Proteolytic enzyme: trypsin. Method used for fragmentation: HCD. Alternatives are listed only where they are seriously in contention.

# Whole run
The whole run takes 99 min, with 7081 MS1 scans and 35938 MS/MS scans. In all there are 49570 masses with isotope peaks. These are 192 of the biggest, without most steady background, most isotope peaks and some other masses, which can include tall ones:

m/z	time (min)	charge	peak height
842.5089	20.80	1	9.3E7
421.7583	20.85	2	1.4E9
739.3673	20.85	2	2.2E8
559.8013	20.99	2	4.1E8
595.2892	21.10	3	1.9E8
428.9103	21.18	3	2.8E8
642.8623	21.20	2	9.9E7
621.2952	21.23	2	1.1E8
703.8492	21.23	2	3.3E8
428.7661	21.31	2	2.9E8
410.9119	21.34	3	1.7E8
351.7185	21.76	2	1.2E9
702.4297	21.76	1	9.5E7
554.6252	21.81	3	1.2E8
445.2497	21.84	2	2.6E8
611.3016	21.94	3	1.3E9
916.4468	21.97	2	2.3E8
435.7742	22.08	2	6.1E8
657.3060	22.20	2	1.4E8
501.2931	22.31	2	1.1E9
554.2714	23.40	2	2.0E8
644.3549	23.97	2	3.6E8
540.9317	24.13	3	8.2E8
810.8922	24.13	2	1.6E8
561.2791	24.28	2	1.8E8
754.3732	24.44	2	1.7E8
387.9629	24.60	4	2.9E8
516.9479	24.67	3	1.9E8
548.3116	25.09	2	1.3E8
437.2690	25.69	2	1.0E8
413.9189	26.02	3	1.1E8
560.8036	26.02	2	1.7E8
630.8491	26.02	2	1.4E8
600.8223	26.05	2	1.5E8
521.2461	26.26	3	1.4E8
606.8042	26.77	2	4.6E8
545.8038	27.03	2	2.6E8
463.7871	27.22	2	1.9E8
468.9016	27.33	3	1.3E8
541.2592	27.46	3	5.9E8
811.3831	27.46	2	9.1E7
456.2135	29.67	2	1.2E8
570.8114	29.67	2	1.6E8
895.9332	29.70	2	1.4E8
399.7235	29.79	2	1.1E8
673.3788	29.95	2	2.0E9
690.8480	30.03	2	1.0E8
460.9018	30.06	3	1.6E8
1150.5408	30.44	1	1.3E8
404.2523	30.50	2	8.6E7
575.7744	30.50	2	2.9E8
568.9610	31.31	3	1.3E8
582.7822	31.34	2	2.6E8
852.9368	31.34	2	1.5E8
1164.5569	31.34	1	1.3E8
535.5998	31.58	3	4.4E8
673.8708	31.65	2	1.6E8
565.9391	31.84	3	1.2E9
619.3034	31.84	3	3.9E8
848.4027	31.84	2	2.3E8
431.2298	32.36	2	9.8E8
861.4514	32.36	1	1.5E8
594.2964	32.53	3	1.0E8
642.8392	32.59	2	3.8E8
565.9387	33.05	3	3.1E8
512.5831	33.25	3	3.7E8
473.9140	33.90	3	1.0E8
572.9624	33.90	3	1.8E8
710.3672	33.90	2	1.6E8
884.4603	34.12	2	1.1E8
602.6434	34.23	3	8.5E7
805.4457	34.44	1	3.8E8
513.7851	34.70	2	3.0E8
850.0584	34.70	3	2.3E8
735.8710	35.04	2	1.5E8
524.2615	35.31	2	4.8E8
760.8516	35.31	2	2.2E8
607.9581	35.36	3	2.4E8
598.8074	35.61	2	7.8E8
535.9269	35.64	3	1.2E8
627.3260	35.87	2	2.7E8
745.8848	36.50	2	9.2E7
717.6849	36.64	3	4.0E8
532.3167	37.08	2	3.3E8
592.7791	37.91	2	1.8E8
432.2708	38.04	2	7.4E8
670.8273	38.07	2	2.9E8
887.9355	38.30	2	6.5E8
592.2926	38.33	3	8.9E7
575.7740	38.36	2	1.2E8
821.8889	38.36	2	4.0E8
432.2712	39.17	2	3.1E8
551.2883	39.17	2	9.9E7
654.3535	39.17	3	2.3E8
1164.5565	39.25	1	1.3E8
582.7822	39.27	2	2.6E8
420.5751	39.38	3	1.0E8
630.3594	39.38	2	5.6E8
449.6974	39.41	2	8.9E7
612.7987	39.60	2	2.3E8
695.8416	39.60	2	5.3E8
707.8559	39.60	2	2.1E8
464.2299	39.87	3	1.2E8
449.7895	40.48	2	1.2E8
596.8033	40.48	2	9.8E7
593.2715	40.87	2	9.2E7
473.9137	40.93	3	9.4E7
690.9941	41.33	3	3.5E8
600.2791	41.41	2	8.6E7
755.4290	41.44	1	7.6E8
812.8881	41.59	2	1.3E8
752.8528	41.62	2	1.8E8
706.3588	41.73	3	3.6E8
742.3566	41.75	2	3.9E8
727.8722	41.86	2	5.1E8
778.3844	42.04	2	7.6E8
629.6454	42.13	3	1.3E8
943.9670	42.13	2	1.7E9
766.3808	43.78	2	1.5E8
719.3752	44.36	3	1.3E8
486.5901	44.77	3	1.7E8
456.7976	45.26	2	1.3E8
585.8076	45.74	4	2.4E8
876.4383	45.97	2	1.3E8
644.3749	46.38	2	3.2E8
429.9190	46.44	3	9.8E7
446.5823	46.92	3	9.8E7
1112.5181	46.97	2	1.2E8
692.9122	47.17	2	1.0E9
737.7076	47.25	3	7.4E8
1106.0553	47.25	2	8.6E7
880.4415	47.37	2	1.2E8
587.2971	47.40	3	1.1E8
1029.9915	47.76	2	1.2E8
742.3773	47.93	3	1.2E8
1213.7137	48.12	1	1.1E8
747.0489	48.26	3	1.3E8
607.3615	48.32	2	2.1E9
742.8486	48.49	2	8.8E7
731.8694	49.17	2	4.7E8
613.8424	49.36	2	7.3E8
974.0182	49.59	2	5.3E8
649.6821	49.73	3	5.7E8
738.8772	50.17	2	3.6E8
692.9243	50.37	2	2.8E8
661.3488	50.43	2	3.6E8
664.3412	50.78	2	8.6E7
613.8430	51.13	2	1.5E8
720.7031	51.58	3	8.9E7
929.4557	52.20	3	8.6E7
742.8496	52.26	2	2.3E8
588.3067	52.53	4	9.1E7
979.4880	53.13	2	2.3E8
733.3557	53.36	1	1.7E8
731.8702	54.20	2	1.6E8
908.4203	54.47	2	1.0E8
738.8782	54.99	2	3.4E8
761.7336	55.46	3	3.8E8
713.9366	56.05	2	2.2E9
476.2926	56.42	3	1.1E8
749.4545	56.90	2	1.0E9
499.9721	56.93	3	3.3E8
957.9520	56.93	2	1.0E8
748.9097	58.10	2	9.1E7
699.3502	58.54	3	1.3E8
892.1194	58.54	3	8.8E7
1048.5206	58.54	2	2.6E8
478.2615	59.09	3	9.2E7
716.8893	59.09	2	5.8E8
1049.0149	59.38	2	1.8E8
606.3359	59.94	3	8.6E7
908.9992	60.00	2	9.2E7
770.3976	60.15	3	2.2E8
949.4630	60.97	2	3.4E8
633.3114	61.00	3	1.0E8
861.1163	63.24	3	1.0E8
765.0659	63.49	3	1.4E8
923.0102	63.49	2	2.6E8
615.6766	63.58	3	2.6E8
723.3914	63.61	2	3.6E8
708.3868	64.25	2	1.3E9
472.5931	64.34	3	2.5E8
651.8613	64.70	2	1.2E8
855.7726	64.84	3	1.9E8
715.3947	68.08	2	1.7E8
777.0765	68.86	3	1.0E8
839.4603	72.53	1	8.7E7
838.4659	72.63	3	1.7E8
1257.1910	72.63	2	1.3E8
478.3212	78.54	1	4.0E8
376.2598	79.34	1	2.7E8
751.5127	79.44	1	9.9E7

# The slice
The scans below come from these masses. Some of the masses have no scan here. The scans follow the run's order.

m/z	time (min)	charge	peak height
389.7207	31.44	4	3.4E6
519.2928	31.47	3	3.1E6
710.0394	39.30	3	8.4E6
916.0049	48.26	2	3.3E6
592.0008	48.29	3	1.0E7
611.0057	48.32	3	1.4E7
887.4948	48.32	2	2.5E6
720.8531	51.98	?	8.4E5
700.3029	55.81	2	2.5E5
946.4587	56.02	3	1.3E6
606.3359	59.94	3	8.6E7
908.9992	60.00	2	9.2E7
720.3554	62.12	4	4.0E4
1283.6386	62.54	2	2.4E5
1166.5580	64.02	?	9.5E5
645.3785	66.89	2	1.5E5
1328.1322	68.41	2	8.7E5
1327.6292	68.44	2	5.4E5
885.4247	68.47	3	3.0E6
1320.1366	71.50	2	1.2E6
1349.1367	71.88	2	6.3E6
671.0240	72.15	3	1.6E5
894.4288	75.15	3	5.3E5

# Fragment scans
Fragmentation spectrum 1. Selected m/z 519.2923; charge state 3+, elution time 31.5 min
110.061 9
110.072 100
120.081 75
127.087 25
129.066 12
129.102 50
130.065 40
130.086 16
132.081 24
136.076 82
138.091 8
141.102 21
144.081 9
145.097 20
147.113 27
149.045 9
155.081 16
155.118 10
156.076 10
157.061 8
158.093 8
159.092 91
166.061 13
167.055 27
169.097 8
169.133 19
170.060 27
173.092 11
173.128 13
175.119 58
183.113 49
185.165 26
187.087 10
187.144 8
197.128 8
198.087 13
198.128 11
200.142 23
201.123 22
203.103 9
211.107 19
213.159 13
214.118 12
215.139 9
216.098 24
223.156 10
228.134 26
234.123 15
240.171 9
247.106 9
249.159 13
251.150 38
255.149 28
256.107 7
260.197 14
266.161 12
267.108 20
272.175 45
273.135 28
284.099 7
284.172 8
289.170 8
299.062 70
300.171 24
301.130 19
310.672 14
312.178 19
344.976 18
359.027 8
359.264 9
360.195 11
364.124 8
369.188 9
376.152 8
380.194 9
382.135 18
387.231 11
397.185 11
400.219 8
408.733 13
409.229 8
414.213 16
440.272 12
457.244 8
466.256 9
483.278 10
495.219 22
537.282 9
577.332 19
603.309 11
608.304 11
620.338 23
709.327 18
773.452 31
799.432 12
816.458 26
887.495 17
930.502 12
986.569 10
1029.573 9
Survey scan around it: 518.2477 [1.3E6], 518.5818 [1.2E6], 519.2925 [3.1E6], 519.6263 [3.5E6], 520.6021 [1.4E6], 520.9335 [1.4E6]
Call: INWLVNPVHK[+43.0058]HR [fairly high, 90%]
Interpreted peaks: 110.072 is immonium H, 158.093 is y1-NH3, 159.092 is immonium W, 175.119 is y1, 200.142 is a2, 211.107 is b2-NH3, 228.134 is b2, 310.672 is y4^2, 312.178 is y2, 397.185 is b3-NH3, 400.219 is y6-NH3^2, 408.733 is y6^2, 414.213 is b3, 457.244 is y7-NH3^2, 466.256 is y3-NH3, 483.278 is y3, 603.309 is y4-NH3, 620.338 is y4, 799.432 is y6-NH3, 816.458 is y6, 930.502 is y7, 1029.573 is y8

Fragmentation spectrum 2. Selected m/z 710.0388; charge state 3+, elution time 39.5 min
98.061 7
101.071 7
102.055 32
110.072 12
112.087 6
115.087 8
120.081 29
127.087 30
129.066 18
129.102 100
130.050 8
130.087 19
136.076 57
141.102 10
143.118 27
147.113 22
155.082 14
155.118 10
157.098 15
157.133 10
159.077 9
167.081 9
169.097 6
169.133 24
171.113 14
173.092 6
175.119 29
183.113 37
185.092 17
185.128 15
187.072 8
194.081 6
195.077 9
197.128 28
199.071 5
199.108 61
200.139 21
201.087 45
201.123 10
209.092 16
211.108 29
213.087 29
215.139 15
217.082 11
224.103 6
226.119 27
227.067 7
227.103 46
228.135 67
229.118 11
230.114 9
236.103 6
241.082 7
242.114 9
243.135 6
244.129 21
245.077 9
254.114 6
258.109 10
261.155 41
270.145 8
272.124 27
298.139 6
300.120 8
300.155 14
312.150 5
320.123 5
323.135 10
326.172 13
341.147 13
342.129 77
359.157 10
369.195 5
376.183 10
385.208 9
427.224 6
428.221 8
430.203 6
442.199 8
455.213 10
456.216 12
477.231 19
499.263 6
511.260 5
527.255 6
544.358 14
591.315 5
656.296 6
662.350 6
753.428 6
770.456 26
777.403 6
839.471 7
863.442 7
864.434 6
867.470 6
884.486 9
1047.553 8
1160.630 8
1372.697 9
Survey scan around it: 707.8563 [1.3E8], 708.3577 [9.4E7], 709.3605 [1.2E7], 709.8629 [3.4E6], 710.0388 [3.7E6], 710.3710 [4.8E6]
Call: LNIGPSSSPDIYNPEAGRIK [fairly high, 90%]
Interpreted peaks: 102.055 is immonium E, 112.087 is immonium R-NH3, 129.102 is y1-H2O, 130.087 is y1-NH3, 136.076 is immonium Y, 147.113 is y1, 200.139 is a2, 211.108 is b2-NH3, 228.135 is b2, 544.358 is y5, 753.428 is y7-NH3, 770.456 is y7, 867.470 is y8-NH3, 884.486 is y8, 1047.553 is y9, 1160.630 is y10, 1372.697 is y12

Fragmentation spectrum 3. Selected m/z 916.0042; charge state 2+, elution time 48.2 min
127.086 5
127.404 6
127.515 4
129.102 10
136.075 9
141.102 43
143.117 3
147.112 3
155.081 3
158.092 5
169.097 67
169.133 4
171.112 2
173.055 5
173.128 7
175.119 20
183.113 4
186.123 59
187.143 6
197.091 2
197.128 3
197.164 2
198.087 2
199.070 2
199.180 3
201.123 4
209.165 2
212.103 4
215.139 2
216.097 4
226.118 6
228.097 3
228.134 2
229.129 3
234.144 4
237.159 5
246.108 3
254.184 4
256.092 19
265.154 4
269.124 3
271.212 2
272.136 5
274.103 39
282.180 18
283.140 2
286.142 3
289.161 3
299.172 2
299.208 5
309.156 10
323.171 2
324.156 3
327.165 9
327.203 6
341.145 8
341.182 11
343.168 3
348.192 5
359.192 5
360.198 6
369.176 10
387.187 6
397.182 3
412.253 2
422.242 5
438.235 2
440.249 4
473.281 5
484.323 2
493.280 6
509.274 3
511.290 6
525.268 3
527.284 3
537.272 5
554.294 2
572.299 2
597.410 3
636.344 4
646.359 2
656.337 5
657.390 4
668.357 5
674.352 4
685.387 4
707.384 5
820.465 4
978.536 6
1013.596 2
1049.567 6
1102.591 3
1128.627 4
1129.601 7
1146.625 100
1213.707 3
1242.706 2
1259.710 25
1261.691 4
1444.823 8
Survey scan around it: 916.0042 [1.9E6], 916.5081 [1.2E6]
Call: GDTIK[+57.0215]LPAGTIAYLANR [fairly high, 90%]
Interpreted peaks: 136.075 is immonium Y, 141.102 is internal PA-CO, 158.092 is y1-NH3, 169.097 is internal PA, 173.055 is b2, 175.119 is y1, 187.143 is internal TI-CO, 197.128 is internal TI-H2O, 215.139 is internal TI, 226.118 is internal PAG, 246.108 is a3, 256.092 is b3-H2O, 271.212 is internal IK[+57.0215]-CO, 272.136 is y2-NH3, 274.103 is b3, 282.180 is internal LPA, 289.161 is y2, 299.172 is internal LAN, 299.208 is internal IK[+57.0215], 327.165 is internal PAGT, 343.168 is y3-NH3, 348.192 is internal IAY, 359.192 is a4, 360.198 is y3, 369.176 is b4-H2O, 387.187 is b4, 440.249 is internal PAGTI, 473.281 is y4, 511.290 is internal PAGTIA, 554.294 is b5-H2O, 572.299 is b5, 636.344 is y5, 657.390 is a6, 668.357 is b6-NH3, 685.387 is b6, 707.384 is y6, 820.465 is y7, 978.536 is y9, 1049.567 is y10, 1129.601 is y11-NH3, 1146.625 is y11, 1259.710 is y12, 1444.823 is y13

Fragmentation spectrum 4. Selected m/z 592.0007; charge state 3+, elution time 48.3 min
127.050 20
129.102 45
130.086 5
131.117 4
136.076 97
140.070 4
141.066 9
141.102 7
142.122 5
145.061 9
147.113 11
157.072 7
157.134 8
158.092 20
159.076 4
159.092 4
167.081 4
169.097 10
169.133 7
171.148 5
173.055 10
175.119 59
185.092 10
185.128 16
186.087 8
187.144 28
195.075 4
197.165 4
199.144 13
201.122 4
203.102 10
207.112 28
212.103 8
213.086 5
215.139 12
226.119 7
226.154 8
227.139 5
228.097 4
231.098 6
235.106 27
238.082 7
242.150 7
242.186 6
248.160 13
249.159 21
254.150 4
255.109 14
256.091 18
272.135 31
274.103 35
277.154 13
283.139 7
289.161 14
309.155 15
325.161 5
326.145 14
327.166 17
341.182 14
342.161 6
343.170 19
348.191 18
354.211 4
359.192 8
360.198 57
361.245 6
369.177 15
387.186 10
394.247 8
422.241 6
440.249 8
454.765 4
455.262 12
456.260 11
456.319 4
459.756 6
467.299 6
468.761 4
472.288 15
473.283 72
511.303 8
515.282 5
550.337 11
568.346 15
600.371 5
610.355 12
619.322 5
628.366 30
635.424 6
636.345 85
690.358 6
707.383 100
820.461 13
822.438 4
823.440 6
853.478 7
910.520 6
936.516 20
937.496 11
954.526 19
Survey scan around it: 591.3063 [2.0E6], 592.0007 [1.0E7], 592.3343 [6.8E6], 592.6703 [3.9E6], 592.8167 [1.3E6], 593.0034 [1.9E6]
Relative to scan 3, the neutral mass is about 57.01 Da lighter. Recurring here: scan 3's b4, y1, y2, y3, y4, y5, y6 and y7. Shifted by that mass: scan 3's b5 to 515.282, b6 to 628.366.
Call: GDTIKLPAGTIAYLANR [high, 99%]
Interpreted peaks: 136.076 is immonium Y, 141.066 is internal GT-H2O, 141.102 is internal PA-CO, 145.061 is a2, 157.134 is internal IA-CO, 158.092 is y1-NH3, 159.076 is internal GT, 169.097 is internal PA, 173.055 is b2, 175.119 is y1, 185.128 is internal IA, 186.087 is internal AN, 187.144 is internal TI-CO, 207.112 is internal AY-CO, 215.139 is internal TI, 226.119 is internal PAG, 235.106 is internal AY, 242.186 is internal IK, 249.159 is internal YL-CO, 256.091 is b3-H2O, 272.135 is y2-NH3, 274.103 is b3, 277.154 is internal YL, 289.161 is y2, 327.166 is internal PAGT, 343.170 is y3-NH3, 348.191 is internal IAY, 354.211 is b7-H2O^2, 359.192 is a4, 360.198 is y3, 369.177 is b4-H2O, 387.186 is b4, 440.249 is internal PAGTI, 456.260 is y4-NH3, 456.319 is internal TIKL, 468.761 is b10-H2O^2, 473.283 is y4, 515.282 is b5, 600.371 is a6, 610.355 is b6-H2O, 619.322 is y5-NH3, 628.366 is b6, 636.345 is y5, 690.358 is y6-NH3, 707.383 is y6, 820.461 is y7, 853.478 is b9, 936.516 is b10-H2O, 937.496 is b10-NH3, 954.526 is b10

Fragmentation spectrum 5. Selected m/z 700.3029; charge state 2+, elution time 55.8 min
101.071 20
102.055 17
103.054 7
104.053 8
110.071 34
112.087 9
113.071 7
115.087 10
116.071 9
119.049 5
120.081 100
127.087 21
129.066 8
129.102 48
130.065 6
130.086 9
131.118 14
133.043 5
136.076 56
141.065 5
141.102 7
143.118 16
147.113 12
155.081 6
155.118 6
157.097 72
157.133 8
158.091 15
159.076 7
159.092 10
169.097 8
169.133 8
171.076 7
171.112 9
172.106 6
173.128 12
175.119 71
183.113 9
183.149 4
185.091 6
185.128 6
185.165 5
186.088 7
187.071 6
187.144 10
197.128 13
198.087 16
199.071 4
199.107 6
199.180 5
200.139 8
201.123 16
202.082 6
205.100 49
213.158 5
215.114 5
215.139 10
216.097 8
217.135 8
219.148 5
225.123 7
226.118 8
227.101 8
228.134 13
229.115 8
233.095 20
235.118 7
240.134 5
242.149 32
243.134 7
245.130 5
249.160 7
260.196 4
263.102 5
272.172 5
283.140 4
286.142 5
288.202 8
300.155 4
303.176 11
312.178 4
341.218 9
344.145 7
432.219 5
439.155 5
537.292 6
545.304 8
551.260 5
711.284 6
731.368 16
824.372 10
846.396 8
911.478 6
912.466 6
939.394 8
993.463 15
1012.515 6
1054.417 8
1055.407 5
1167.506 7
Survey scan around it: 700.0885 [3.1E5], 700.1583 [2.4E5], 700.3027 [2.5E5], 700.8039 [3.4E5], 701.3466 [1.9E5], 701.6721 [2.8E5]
Call: TMLDDLC[+57.0215]NFDR [high, 99%]
Interpreted peaks: 104.053 is immonium M, 112.087 is immonium R-NH3, 120.081 is immonium F, 133.043 is immonium C(cam), 158.091 is y1-NH3, 175.119 is y1, 205.100 is a2, 233.095 is b2, 344.145 is internal LDD, 551.260 is y4, 711.284 is y5, 824.372 is y6, 939.394 is y7, 1054.417 is y8, 1167.506 is y9

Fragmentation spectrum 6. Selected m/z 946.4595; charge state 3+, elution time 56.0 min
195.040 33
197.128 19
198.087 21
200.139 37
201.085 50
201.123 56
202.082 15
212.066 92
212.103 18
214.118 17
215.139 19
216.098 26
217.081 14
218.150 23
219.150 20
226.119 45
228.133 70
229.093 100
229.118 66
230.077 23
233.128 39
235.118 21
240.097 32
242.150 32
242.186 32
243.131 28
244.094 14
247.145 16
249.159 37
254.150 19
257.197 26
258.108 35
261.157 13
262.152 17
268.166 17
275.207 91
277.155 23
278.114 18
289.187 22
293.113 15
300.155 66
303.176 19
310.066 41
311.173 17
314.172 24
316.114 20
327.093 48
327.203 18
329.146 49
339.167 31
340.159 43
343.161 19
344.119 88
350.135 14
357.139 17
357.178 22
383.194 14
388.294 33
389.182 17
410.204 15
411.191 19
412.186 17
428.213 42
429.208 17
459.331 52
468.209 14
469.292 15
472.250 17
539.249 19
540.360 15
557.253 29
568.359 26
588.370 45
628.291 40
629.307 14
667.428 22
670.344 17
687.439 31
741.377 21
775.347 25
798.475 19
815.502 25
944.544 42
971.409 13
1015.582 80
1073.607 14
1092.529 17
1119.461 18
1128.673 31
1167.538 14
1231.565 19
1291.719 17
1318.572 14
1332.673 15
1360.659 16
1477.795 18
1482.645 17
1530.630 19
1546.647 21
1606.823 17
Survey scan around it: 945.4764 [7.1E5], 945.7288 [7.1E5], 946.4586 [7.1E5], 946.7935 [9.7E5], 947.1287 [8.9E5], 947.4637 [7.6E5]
Call: NNDLEM[+15.9949]THFIEGEYLAEQVEAIKK [high, 99%]
Interpreted peaks: 212.066 is b2-NH3, 229.093 is b2, 257.197 is y2-H2O, 275.207 is y2, 300.155 is internal IEG, 314.172 is internal LAE, 316.114 is internal EGE, 327.093 is b3-NH3, 329.146 is internal AEQ, 339.167 is internal EQV-H2O, 343.161 is internal NDL, 344.119 is b3, 350.135 is internal GEY, 357.178 is internal EQV, 388.294 is y3, 428.213 is internal AEQV, 459.331 is y4, 588.370 is y5, 687.439 is y6, 798.475 is y7-NH3, 815.502 is y7, 944.544 is y8, 1015.582 is y9, 1128.673 is y10, 1167.538 is b10-CH4SO, 1231.565 is b10, 1291.719 is y11, 1477.795 is y13, 1482.645 is b13-CH4SO, 1546.647 is b13, 1606.823 is y14

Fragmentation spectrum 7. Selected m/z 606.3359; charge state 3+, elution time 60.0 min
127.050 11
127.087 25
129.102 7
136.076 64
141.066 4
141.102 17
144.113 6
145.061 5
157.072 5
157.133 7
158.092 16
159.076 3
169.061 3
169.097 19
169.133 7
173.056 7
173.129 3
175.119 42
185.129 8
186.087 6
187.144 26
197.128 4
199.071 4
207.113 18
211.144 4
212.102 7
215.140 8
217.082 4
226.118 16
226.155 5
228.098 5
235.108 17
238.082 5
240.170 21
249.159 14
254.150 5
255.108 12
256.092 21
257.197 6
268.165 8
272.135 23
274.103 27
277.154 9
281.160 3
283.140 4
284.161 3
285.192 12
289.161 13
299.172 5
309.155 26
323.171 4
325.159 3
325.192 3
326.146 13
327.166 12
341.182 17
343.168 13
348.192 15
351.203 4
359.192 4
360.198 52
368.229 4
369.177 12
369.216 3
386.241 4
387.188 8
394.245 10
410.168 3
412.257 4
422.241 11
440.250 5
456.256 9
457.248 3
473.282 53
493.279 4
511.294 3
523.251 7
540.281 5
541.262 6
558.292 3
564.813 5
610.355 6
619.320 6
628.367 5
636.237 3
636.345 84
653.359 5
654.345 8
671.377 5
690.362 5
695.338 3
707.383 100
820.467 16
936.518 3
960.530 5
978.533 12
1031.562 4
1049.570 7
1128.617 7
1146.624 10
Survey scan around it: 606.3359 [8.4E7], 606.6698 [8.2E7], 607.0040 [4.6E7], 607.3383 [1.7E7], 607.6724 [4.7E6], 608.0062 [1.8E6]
Relative to scan 3, the neutral mass is about 14.01 Da lighter. Shared peaks include scan 3's y3, y4, y5, y6, y7, y9, y10 and y11. Shifted by that mass: scan 3's b5 to 558.292, b6 to 671.377.
Call: GDTIK[+43.0058]LPAGTIAYLANR [fairly high, 90%]
Interpreted peaks: 136.076 is immonium Y, 141.066 is internal GT-H2O, 141.102 is internal PA-CO, 145.061 is a2, 157.133 is internal IA-CO, 158.092 is y1-NH3, 159.076 is internal GT, 169.097 is internal PA, 173.056 is b2, 175.119 is y1, 185.129 is internal IA, 186.087 is internal AN, 187.144 is internal TI-CO, 197.128 is internal TI-H2O, 199.071 is internal DT-H2O, 207.113 is internal AY-CO, 211.144 is internal LP, 215.140 is internal TI, 217.082 is internal DT, 226.118 is internal PAG, 235.108 is internal AY, 249.159 is internal YL-CO, 256.092 is b3-H2O, 257.197 is internal IK[+43.0058]-CO, 272.135 is y2-NH3, 274.103 is b3, 277.154 is internal YL, 285.192 is internal IK[+43.0058], 289.161 is y2, 299.172 is internal LAN, 327.166 is internal PAGT, 343.168 is y3-NH3, 348.192 is internal IAY, 359.192 is a4, 360.198 is y3, 368.229 is internal TIK[+43.0058]-H2O, 369.177 is b4-H2O, 386.241 is internal TIK[+43.0058], 387.188 is b4, 440.250 is internal PAGTI, 456.256 is y4-NH3, 473.282 is y4, 540.281 is b5-H2O, 541.262 is b5-NH3, 558.292 is b5, 564.813 is y11-H2O^2, 619.320 is y5-NH3, 636.345 is y5, 653.359 is b6-H2O, 654.345 is b6-NH3, 671.377 is b6, 690.362 is y6-NH3, 707.383 is y6, 820.467 is y7, 960.530 is y9-H2O, 978.533 is y9, 1031.562 is y10-H2O, 1049.570 is y10, 1128.617 is y11-H2O, 1146.624 is y11

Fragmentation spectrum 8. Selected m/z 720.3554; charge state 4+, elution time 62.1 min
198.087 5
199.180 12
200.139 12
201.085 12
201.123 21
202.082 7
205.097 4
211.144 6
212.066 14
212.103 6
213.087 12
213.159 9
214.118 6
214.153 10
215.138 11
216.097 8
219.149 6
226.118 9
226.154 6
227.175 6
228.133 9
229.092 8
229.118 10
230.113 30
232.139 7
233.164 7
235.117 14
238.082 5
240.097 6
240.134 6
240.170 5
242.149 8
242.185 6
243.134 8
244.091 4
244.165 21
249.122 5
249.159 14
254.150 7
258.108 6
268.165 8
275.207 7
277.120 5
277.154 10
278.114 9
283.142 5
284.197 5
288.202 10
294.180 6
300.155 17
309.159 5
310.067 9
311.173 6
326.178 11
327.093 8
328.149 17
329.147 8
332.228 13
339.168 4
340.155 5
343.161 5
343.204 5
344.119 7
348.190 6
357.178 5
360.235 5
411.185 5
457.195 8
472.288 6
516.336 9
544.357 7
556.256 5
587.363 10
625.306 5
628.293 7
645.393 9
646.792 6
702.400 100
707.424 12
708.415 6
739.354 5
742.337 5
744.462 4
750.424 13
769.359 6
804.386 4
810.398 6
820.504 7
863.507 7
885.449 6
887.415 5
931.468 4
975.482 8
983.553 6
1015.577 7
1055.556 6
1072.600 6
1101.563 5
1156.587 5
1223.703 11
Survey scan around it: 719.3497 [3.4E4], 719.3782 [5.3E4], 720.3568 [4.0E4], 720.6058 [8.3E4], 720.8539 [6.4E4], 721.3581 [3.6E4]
Call: NNDLEMTHFIEGEYLAEQVEAIK[+57.0215]K [very low, 35%]
Interpreted peaks: 212.066 is b2-NH3, 229.092 is b2, 327.093 is b3-NH3, 332.228 is y2, 344.119 is b3, 645.393 is y5, 744.462 is y6, 983.553 is y8-H2O, 1072.600 is y9

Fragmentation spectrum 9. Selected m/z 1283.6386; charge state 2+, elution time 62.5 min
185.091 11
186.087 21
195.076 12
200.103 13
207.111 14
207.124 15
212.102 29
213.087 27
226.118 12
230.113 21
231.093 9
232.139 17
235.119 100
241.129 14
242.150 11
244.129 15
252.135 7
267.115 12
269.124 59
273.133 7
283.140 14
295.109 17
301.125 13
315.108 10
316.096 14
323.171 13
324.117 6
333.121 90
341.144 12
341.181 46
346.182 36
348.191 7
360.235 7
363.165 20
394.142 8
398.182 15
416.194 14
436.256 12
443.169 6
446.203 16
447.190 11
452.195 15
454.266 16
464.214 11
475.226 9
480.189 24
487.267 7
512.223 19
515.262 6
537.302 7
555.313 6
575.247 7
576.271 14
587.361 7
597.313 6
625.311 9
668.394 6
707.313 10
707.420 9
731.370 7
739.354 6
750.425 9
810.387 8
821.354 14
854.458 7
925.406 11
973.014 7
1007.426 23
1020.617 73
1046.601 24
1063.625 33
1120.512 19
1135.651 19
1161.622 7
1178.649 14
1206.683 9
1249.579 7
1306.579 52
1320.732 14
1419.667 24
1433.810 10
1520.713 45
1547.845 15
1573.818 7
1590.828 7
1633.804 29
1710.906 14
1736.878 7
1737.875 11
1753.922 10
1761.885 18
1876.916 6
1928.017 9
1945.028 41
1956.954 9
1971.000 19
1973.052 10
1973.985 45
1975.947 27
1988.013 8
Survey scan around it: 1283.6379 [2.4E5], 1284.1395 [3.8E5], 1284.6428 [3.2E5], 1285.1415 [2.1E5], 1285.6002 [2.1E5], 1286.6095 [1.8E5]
Call: YAKTEPDKLTLGEIWNMTEGNR [high, 99%]
Interpreted peaks: 207.111 is a2, 341.181 is internal PDK, 346.182 is y3, 454.266 is internal PDKL, 475.226 is y4, 555.313 is internal PDKLT, 576.271 is y5, 668.394 is internal PDKLTL, 707.313 is y6, 821.354 is y7, 1007.426 is y8, 1120.512 is y9, 1306.579 is y11, 1419.667 is y12, 1520.713 is y13, 1633.804 is y14, 1761.885 is y15, 1876.916 is y16, 1956.954 is y17-NH3, 1973.985 is y17

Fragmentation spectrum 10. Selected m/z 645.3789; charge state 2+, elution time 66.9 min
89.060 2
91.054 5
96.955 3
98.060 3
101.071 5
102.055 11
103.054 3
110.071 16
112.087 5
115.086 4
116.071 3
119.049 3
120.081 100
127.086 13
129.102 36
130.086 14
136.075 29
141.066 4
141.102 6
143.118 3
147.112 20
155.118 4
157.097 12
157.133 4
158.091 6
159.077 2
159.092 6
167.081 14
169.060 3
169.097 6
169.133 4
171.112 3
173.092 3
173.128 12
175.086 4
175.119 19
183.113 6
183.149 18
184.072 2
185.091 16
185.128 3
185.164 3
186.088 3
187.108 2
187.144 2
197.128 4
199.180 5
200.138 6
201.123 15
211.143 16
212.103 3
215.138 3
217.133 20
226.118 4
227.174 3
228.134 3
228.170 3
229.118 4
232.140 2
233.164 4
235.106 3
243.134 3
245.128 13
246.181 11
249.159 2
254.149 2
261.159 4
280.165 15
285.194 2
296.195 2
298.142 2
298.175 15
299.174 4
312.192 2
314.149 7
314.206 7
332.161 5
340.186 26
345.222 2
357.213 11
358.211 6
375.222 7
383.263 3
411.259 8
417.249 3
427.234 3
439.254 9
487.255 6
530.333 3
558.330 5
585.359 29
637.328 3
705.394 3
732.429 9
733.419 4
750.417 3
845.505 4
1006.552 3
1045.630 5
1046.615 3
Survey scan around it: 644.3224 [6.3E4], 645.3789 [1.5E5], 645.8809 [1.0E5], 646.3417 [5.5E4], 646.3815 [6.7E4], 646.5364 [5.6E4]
Call: FPSLLFPIEVK [high, 99%]
Interpreted peaks: 102.055 is immonium E, 120.081 is immonium F, 129.102 is y1-H2O, 130.086 is y1-NH3, 147.112 is y1, 217.133 is a2, 228.170 is y2-H2O, 245.128 is b2, 246.181 is y2, 280.165 is internal PSL-H2O, 296.195 is internal SLL-H2O, 298.175 is internal PSL, 314.149 is b3-H2O, 314.206 is internal SLL, 332.161 is b3, 340.186 is internal PIE, 357.213 is y3-H2O, 358.211 is internal LFP, 375.222 is y3, 411.259 is internal PSLL, 427.234 is b4-H2O, 439.254 is internal PIEV, 487.255 is internal FPIE, 530.333 is a5, 558.330 is b5, 585.359 is y5, 705.394 is b6, 732.429 is y6, 845.505 is y7, 1045.630 is y9

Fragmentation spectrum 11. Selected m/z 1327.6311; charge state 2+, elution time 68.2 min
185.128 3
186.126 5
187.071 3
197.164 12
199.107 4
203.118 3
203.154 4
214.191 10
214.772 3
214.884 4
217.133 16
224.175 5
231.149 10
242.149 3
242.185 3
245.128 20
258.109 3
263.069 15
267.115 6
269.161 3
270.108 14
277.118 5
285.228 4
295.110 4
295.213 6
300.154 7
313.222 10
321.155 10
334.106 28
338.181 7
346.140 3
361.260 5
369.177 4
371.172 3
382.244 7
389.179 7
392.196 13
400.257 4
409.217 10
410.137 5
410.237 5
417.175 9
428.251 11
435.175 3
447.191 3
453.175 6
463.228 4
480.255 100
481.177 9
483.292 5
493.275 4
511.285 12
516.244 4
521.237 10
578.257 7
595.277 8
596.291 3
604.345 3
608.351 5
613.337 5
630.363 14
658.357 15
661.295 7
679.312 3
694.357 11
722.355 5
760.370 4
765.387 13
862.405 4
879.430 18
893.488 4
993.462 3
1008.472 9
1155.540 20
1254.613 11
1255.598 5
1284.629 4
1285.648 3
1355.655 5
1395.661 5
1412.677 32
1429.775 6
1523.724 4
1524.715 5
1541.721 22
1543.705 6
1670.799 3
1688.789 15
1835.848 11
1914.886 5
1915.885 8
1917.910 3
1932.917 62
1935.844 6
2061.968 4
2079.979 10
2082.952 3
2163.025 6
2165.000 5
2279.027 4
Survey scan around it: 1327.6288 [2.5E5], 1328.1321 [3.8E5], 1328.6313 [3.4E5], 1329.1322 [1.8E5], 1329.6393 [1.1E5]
Call: KIADM[+15.9949]FPFFEGTVFENGIDAAYR [high, 99%]
Interpreted peaks: 185.128 is internal IA, 187.071 is internal AD, 214.191 is a2, 217.133 is internal FP-CO, 224.175 is b2-H2O, 242.185 is b2, 245.128 is internal FP, 258.109 is internal DAA, 263.069 is internal DM[+15.9949], 267.115 is internal M[+15.9949]F-CO, 277.118 is internal FE, 285.228 is a3, 295.110 is internal M[+15.9949]F, 295.213 is b3-H2O, 300.154 is internal IAD, 313.222 is b3, 321.155 is y2-NH3, 334.106 is internal ADM[+15.9949], 338.181 is y2, 392.196 is y3-NH3, 400.257 is a4, 409.217 is y3, 410.137 is internal DM[+15.9949]F, 410.237 is b4-H2O, 428.251 is b4, 447.191 is internal IADM[+15.9949], 463.228 is y4-NH3, 480.255 is y4, 481.177 is internal ADM[+15.9949]F, 511.285 is b5-CH4SO, 521.237 is internal PFFE, 578.257 is y5-NH3, 595.277 is y5, 658.357 is b6-CH4SO, 694.357 is a6, 722.355 is b6, 765.387 is y7, 862.405 is y8-NH3, 879.430 is y8, 1008.472 is y9, 1155.540 is y10, 1254.613 is y11, 1355.655 is y12, 1395.661 is y13-NH3, 1412.677 is y13, 1541.721 is y14, 1688.789 is y15, 1835.848 is y16, 1914.886 is y17-H2O, 1915.885 is y17-NH3, 1932.917 is y17, 2061.968 is y18-H2O, 2079.979 is y18, 2163.025 is y19-CH4SO

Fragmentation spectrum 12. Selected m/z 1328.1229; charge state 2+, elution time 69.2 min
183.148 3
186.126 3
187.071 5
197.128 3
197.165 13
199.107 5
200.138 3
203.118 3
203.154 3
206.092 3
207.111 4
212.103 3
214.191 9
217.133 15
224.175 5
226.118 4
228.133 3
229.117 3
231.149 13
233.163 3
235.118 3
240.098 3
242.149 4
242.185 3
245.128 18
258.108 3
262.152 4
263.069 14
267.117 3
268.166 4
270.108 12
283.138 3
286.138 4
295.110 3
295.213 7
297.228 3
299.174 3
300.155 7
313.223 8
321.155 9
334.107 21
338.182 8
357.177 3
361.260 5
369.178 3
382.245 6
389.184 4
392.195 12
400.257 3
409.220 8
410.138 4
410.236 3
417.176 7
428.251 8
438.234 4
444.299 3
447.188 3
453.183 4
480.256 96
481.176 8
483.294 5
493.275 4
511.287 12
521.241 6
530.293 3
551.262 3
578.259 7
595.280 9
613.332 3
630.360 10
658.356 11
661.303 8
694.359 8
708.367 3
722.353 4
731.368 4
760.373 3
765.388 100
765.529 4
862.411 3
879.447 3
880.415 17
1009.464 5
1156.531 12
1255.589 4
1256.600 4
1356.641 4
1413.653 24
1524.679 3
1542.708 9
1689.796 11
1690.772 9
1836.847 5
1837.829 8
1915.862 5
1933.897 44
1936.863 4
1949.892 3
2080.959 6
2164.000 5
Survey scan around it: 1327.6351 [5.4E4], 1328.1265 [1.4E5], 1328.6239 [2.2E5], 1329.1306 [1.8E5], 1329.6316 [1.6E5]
Relative to scan 11, the neutral mass is about 0.98 Da heavier. Shared peaks include scan 11's b3, b4, b6, y2, y3, y4, y5 and y7. Shifted by that mass: that scan's y8 to 880.415, y9 to 1009.464, y10 to 1156.531, y11 to 1255.589, y12 to 1356.641.
Call: KIADM[+15.9949]FPFFEGTVFEN[+0.9840]GIDAAYR [high, 99%]
Interpreted peaks: 187.071 is internal AD, 214.191 is a2, 217.133 is internal FP-CO, 224.175 is b2-H2O, 229.117 is internal ID, 242.185 is b2, 245.128 is internal FP, 258.108 is internal DAA, 263.069 is internal DM[+15.9949], 267.117 is internal M[+15.9949]F-CO, 286.138 is internal N[+0.9840]GI, 295.110 is internal M[+15.9949]F, 295.213 is b3-H2O, 300.155 is internal IAD, 313.223 is b3, 321.155 is y2-NH3, 334.107 is internal ADM[+15.9949], 338.182 is y2, 357.177 is internal GIDA, 392.195 is y3-NH3, 400.257 is a4, 409.220 is y3, 410.138 is internal DM[+15.9949]F, 410.236 is b4-H2O, 428.251 is b4, 447.188 is internal IADM[+15.9949], 480.256 is y4, 481.176 is internal ADM[+15.9949]F, 511.287 is b5-CH4SO, 521.241 is internal PFFE, 578.259 is y5-NH3, 595.280 is y5, 658.356 is b6-CH4SO, 694.359 is a6, 708.367 is y6, 722.353 is b6, 765.388 is y7, 862.411 is y8-H2O, 880.415 is y8, 1009.464 is y9, 1156.531 is y10, 1255.589 is y11, 1256.600 is y11+i, 1356.641 is y12, 1413.653 is y13, 1542.708 is y14, 1836.847 is y16, 1933.897 is y17, 2080.959 is y18, 2164.000 is y19-CH4SO

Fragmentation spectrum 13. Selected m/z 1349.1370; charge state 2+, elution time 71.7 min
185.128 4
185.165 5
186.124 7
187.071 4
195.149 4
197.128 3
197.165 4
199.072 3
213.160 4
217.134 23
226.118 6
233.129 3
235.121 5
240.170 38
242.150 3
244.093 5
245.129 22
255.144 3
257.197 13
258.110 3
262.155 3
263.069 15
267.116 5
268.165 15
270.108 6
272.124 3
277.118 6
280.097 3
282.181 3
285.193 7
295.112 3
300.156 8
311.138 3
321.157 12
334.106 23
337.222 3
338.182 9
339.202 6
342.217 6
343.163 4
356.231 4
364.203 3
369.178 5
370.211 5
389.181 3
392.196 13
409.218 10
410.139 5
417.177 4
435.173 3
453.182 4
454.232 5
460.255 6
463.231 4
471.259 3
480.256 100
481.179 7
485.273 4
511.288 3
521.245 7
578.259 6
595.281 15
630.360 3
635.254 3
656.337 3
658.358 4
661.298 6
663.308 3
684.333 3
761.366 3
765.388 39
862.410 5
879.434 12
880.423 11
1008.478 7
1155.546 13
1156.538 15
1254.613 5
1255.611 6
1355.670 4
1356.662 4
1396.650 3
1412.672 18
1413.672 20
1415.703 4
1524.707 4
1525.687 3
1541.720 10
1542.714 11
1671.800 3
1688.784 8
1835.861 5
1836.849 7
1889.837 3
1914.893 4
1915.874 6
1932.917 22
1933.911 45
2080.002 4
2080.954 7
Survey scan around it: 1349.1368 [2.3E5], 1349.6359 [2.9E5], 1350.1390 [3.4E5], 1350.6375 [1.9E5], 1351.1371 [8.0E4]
Against scan 11, the neutral mass is about 43.01 Da heavier. Shared peaks include that scan's y10, y11, y12, y13, y14, y15, y16 and y18. Shifted by that mass: that scan's b2 to 285.193, b3 to 356.231, b4 to 471.259.
Call: [+43.0058]-KIADM[+15.9949]FPFFEGTVFENGIDAAYR [medium, 75%] / K[+43.0058]IADM[+15.9949]FPFFEGTVFENGIDAAYR [very low, 5%]
Localization is not certain.
Interpreted peaks for the leading candidate: 185.128 is internal IA, 187.071 is internal AD, 217.134 is internal FP-CO, 244.093 is internal EN, 245.129 is internal FP, 257.197 is a2, 258.110 is internal DAA, 263.069 is internal DM[+15.9949], 267.116 is internal M[+15.9949]F-CO, 268.165 is b2-NH3, 277.118 is internal FE, 285.193 is b2, 295.112 is internal M[+15.9949]F, 300.156 is internal IAD, 321.157 is y2-NH3, 334.106 is internal ADM[+15.9949], 338.182 is y2, 339.202 is b3-NH3, 356.231 is b3, 392.196 is y3-NH3, 409.218 is y3, 410.139 is internal DM[+15.9949]F, 454.232 is b4-NH3, 463.231 is y4-NH3, 471.259 is b4, 480.256 is y4, 578.259 is y5-NH3, 595.281 is y5, 663.308 is b11-NH3^2, 765.388 is y7, 862.410 is b7, 879.434 is y8, 1008.478 is y9, 1155.546 is y10, 1156.538 is b9, 1254.613 is y11, 1255.611 is y11+i, 1355.670 is y12, 1412.672 is y13, 1413.672 is y13+i, 1524.707 is b13-H2O, 1525.687 is b13-NH3, 1541.720 is y14, 1542.714 is b13, 1671.800 is b14-H2O, 1688.784 is y15, 1835.861 is y16, 1836.849 is y16+i, 1914.893 is b16-H2O, 1915.874 is b16-NH3, 1932.917 is b16, 1933.911 is b16+i, 2080.002 is y18

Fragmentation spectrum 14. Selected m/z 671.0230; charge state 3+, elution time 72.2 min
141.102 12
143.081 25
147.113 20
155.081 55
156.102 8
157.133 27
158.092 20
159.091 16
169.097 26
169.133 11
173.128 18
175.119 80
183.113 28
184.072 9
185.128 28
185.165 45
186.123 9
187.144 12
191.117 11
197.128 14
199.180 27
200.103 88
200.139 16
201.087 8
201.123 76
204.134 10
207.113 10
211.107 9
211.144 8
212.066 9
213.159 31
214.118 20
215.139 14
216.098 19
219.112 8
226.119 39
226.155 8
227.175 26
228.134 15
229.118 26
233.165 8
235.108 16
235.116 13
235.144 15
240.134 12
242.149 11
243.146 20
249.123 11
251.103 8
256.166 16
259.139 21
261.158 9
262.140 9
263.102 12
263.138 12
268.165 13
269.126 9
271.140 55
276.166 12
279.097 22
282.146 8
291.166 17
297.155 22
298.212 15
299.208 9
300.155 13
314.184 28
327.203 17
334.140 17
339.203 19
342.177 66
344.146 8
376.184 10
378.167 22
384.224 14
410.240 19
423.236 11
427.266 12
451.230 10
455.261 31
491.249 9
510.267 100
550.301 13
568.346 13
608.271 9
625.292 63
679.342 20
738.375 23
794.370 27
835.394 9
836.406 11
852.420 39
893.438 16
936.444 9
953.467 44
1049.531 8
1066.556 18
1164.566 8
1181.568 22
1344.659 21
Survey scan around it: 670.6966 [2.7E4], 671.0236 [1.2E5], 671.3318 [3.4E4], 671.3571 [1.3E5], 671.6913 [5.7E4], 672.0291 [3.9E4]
Call: GAAAAIIVYDITNLDSFTR [high, 99%]
Interpreted peaks: 158.092 is y1-NH3, 175.119 is y1, 200.103 is b3, 214.118 is internal AAA, 243.146 is a4, 256.166 is internal AAI, 259.139 is y2-NH3, 271.140 is b4, 276.166 is y2, 298.212 is internal AII, 314.184 is a5, 327.203 is internal AAAI, 342.177 is b5, 378.167 is internal VYD, 423.236 is y3, 427.266 is a6, 455.261 is b6, 491.249 is internal IVYD, 510.267 is y4, 568.346 is b7, 608.271 is y5-NH3, 625.292 is y5, 738.375 is y6, 835.394 is y7-NH3, 852.420 is y7, 936.444 is y8-NH3, 953.467 is y8, 1049.531 is y9-NH3, 1066.556 is y9, 1181.568 is y10

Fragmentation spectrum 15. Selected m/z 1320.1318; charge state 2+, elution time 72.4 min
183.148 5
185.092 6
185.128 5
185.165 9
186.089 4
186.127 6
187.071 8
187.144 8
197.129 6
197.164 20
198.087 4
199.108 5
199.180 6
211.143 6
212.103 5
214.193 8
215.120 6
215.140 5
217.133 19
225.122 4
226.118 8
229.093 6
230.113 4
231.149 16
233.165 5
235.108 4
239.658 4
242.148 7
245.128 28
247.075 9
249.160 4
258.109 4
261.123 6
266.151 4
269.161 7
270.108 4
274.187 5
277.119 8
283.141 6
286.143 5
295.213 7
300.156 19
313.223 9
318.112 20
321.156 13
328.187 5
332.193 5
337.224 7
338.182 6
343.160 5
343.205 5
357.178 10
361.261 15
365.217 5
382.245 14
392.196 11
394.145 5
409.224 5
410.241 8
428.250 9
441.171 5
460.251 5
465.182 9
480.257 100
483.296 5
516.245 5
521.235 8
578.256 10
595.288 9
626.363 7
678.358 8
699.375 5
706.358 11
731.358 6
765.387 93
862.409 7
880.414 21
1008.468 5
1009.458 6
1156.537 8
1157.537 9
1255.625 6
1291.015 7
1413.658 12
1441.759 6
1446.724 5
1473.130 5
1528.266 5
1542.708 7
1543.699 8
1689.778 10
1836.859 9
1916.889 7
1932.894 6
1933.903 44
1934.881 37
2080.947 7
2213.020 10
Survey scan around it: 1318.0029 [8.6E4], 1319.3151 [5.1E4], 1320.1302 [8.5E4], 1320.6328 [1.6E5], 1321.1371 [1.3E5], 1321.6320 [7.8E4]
Against scan 12, this peptide measures about 15.98 Da lighter. Recurring here: scan 12's y8, y9, y10, y13, y14, y16, y17 and y18. Shifted by that mass: scan 12's b6 to 706.358.
Call: KIADMFPFFEGTVFEN[+0.9840]GIDAAYR [high, 99%]
Interpreted peaks: 185.128 is internal IA, 187.071 is internal AD, 214.193 is a2, 217.133 is internal FP-CO, 235.108 is internal AY, 245.128 is internal FP, 247.075 is internal DM, 258.109 is internal DAA, 277.119 is internal FE, 295.213 is b3-H2O, 300.156 is internal IAD, 313.223 is b3, 318.112 is internal ADM, 321.156 is y2-NH3, 338.182 is y2, 357.178 is internal GIDA, 392.196 is y3-NH3, 394.145 is internal DMF, 409.224 is y3, 410.241 is b4-H2O, 428.250 is b4, 465.182 is internal ADMF, 480.257 is y4, 578.256 is y5-NH3, 595.288 is y5, 706.358 is b6, 765.387 is y7, 862.409 is y8-H2O, 880.414 is y8, 1009.458 is y9, 1156.537 is y10, 1157.537 is y10+i, 1413.658 is y13, 1542.708 is y14, 1543.699 is y14+i, 1689.778 is y15, 1836.859 is y16, 1916.889 is y17-NH3, 1933.903 is y17, 2080.947 is y18, 2213.020 is b20-H2O

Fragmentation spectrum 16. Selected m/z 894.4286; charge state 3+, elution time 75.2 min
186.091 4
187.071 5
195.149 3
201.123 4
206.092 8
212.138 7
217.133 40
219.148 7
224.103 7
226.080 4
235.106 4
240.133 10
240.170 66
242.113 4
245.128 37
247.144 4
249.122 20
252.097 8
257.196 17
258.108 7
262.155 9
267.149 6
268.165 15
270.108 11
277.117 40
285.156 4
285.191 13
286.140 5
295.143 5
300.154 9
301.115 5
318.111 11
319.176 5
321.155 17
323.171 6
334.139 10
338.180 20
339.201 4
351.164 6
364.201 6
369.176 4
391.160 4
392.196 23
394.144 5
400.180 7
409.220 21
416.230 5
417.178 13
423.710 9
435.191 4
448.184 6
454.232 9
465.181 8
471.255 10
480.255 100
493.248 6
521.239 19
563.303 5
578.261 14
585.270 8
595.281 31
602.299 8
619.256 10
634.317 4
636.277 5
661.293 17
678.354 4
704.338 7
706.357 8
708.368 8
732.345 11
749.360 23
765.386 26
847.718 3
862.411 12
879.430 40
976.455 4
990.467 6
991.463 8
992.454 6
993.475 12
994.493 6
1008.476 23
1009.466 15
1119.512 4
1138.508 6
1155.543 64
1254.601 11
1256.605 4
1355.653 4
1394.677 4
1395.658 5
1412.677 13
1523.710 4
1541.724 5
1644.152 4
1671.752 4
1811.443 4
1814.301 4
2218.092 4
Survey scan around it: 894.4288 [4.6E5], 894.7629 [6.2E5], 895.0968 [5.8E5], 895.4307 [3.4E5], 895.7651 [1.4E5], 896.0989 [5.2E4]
Call: [+43.0058]-KIADMFPFFEGTVFENGIDAAYR [low, 45%] / K[+43.0058]IADMFPFFEGTVFENGIDAAYR [low, 45%]
Localization is not certain.
Interpreted peaks for the leading candidate: 187.071 is internal AD, 201.123 is internal TV, 217.133 is internal FP-CO, 219.148 is internal VF-CO, 235.106 is internal AY, 245.128 is internal FP, 247.144 is internal VF, 249.122 is internal FE-CO, 257.196 is a2, 258.108 is internal DAA, 267.149 is internal FF-CO, 268.165 is b2-NH3, 277.117 is internal FE, 285.156 is internal NGI, 285.191 is b2, 286.140 is internal GID, 295.143 is internal FF, 300.154 is internal IAD, 301.115 is internal ENG, 318.111 is internal ADM, 321.155 is y2-NH3, 334.139 is internal FEG, 338.180 is y2, 339.201 is b3-NH3, 391.160 is internal FEN, 392.196 is y3-NH3, 394.144 is internal DMF, 400.180 is internal NGID, 409.220 is y3, 423.710 is b7^2, 448.184 is internal FENG, 454.232 is b4-NH3, 465.181 is internal ADMF, 471.255 is b4, 480.255 is y4, 521.239 is internal PFFE, 578.261 is y5-NH3, 585.270 is b5-NH3, 595.281 is y5, 602.299 is b5, 708.368 is y6, 732.345 is b6-NH3, 749.360 is b6, 765.386 is y7, 862.411 is y8-NH3, 879.430 is y8, 976.455 is b8-NH3, 990.467 is y9-H2O, 993.475 is b8, 1008.476 is y9, 1138.508 is y10-NH3, 1155.543 is y10, 1254.601 is y11, 1355.653 is y12, 1394.677 is y13-H2O, 1395.658 is y13-NH3, 1412.677 is y13, 1523.710 is y14-H2O, 1541.724 is y14, 1671.752 is y15-NH3

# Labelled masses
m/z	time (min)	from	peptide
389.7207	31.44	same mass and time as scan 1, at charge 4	INWLVNPVHK[+43.0058]HR
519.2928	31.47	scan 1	INWLVNPVHK[+43.0058]HR
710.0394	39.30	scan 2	LNIGPSSSPDIYNPEAGRIK
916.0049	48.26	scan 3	GDTIK[+57.0215]LPAGTIAYLANR
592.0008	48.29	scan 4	GDTIKLPAGTIAYLANR
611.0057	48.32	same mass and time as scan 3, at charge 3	GDTIK[+57.0215]LPAGTIAYLANR
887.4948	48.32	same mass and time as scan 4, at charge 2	GDTIKLPAGTIAYLANR
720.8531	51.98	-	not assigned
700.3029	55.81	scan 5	TMLDDLC[+57.0215]NFDR
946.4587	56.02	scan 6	NNDLEM[+15.9949]THFIEGEYLAEQVEAIKK
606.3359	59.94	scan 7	GDTIK[+43.0058]LPAGTIAYLANR
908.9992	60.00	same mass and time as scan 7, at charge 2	GDTIK[+43.0058]LPAGTIAYLANR
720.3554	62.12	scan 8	NNDLEMTHFIEGEYLAEQVEAIK[+57.0215]K (only a guess)
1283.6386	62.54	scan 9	YAKTEPDKLTLGEIWNMTEGNR
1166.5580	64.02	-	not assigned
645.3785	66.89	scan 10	FPSLLFPIEVK
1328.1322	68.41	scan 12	KIADM[+15.9949]FPFFEGTVFEN[+0.9840]GIDAAYR
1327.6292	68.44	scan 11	KIADM[+15.9949]FPFFEGTVFENGIDAAYR
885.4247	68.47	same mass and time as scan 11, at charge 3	KIADM[+15.9949]FPFFEGTVFENGIDAAYR
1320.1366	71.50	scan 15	KIADMFPFFEGTVFEN[+0.9840]GIDAAYR
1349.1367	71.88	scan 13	[+43.0058]-KIADM[+15.9949]FPFFEGTVFENGIDAAYR (uncertain)
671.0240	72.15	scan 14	GAAAAIIVYDITNLDSFTR
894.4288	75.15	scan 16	[+43.0058]-KIADMFPFFEGTVFENGIDAAYR (site uncertain)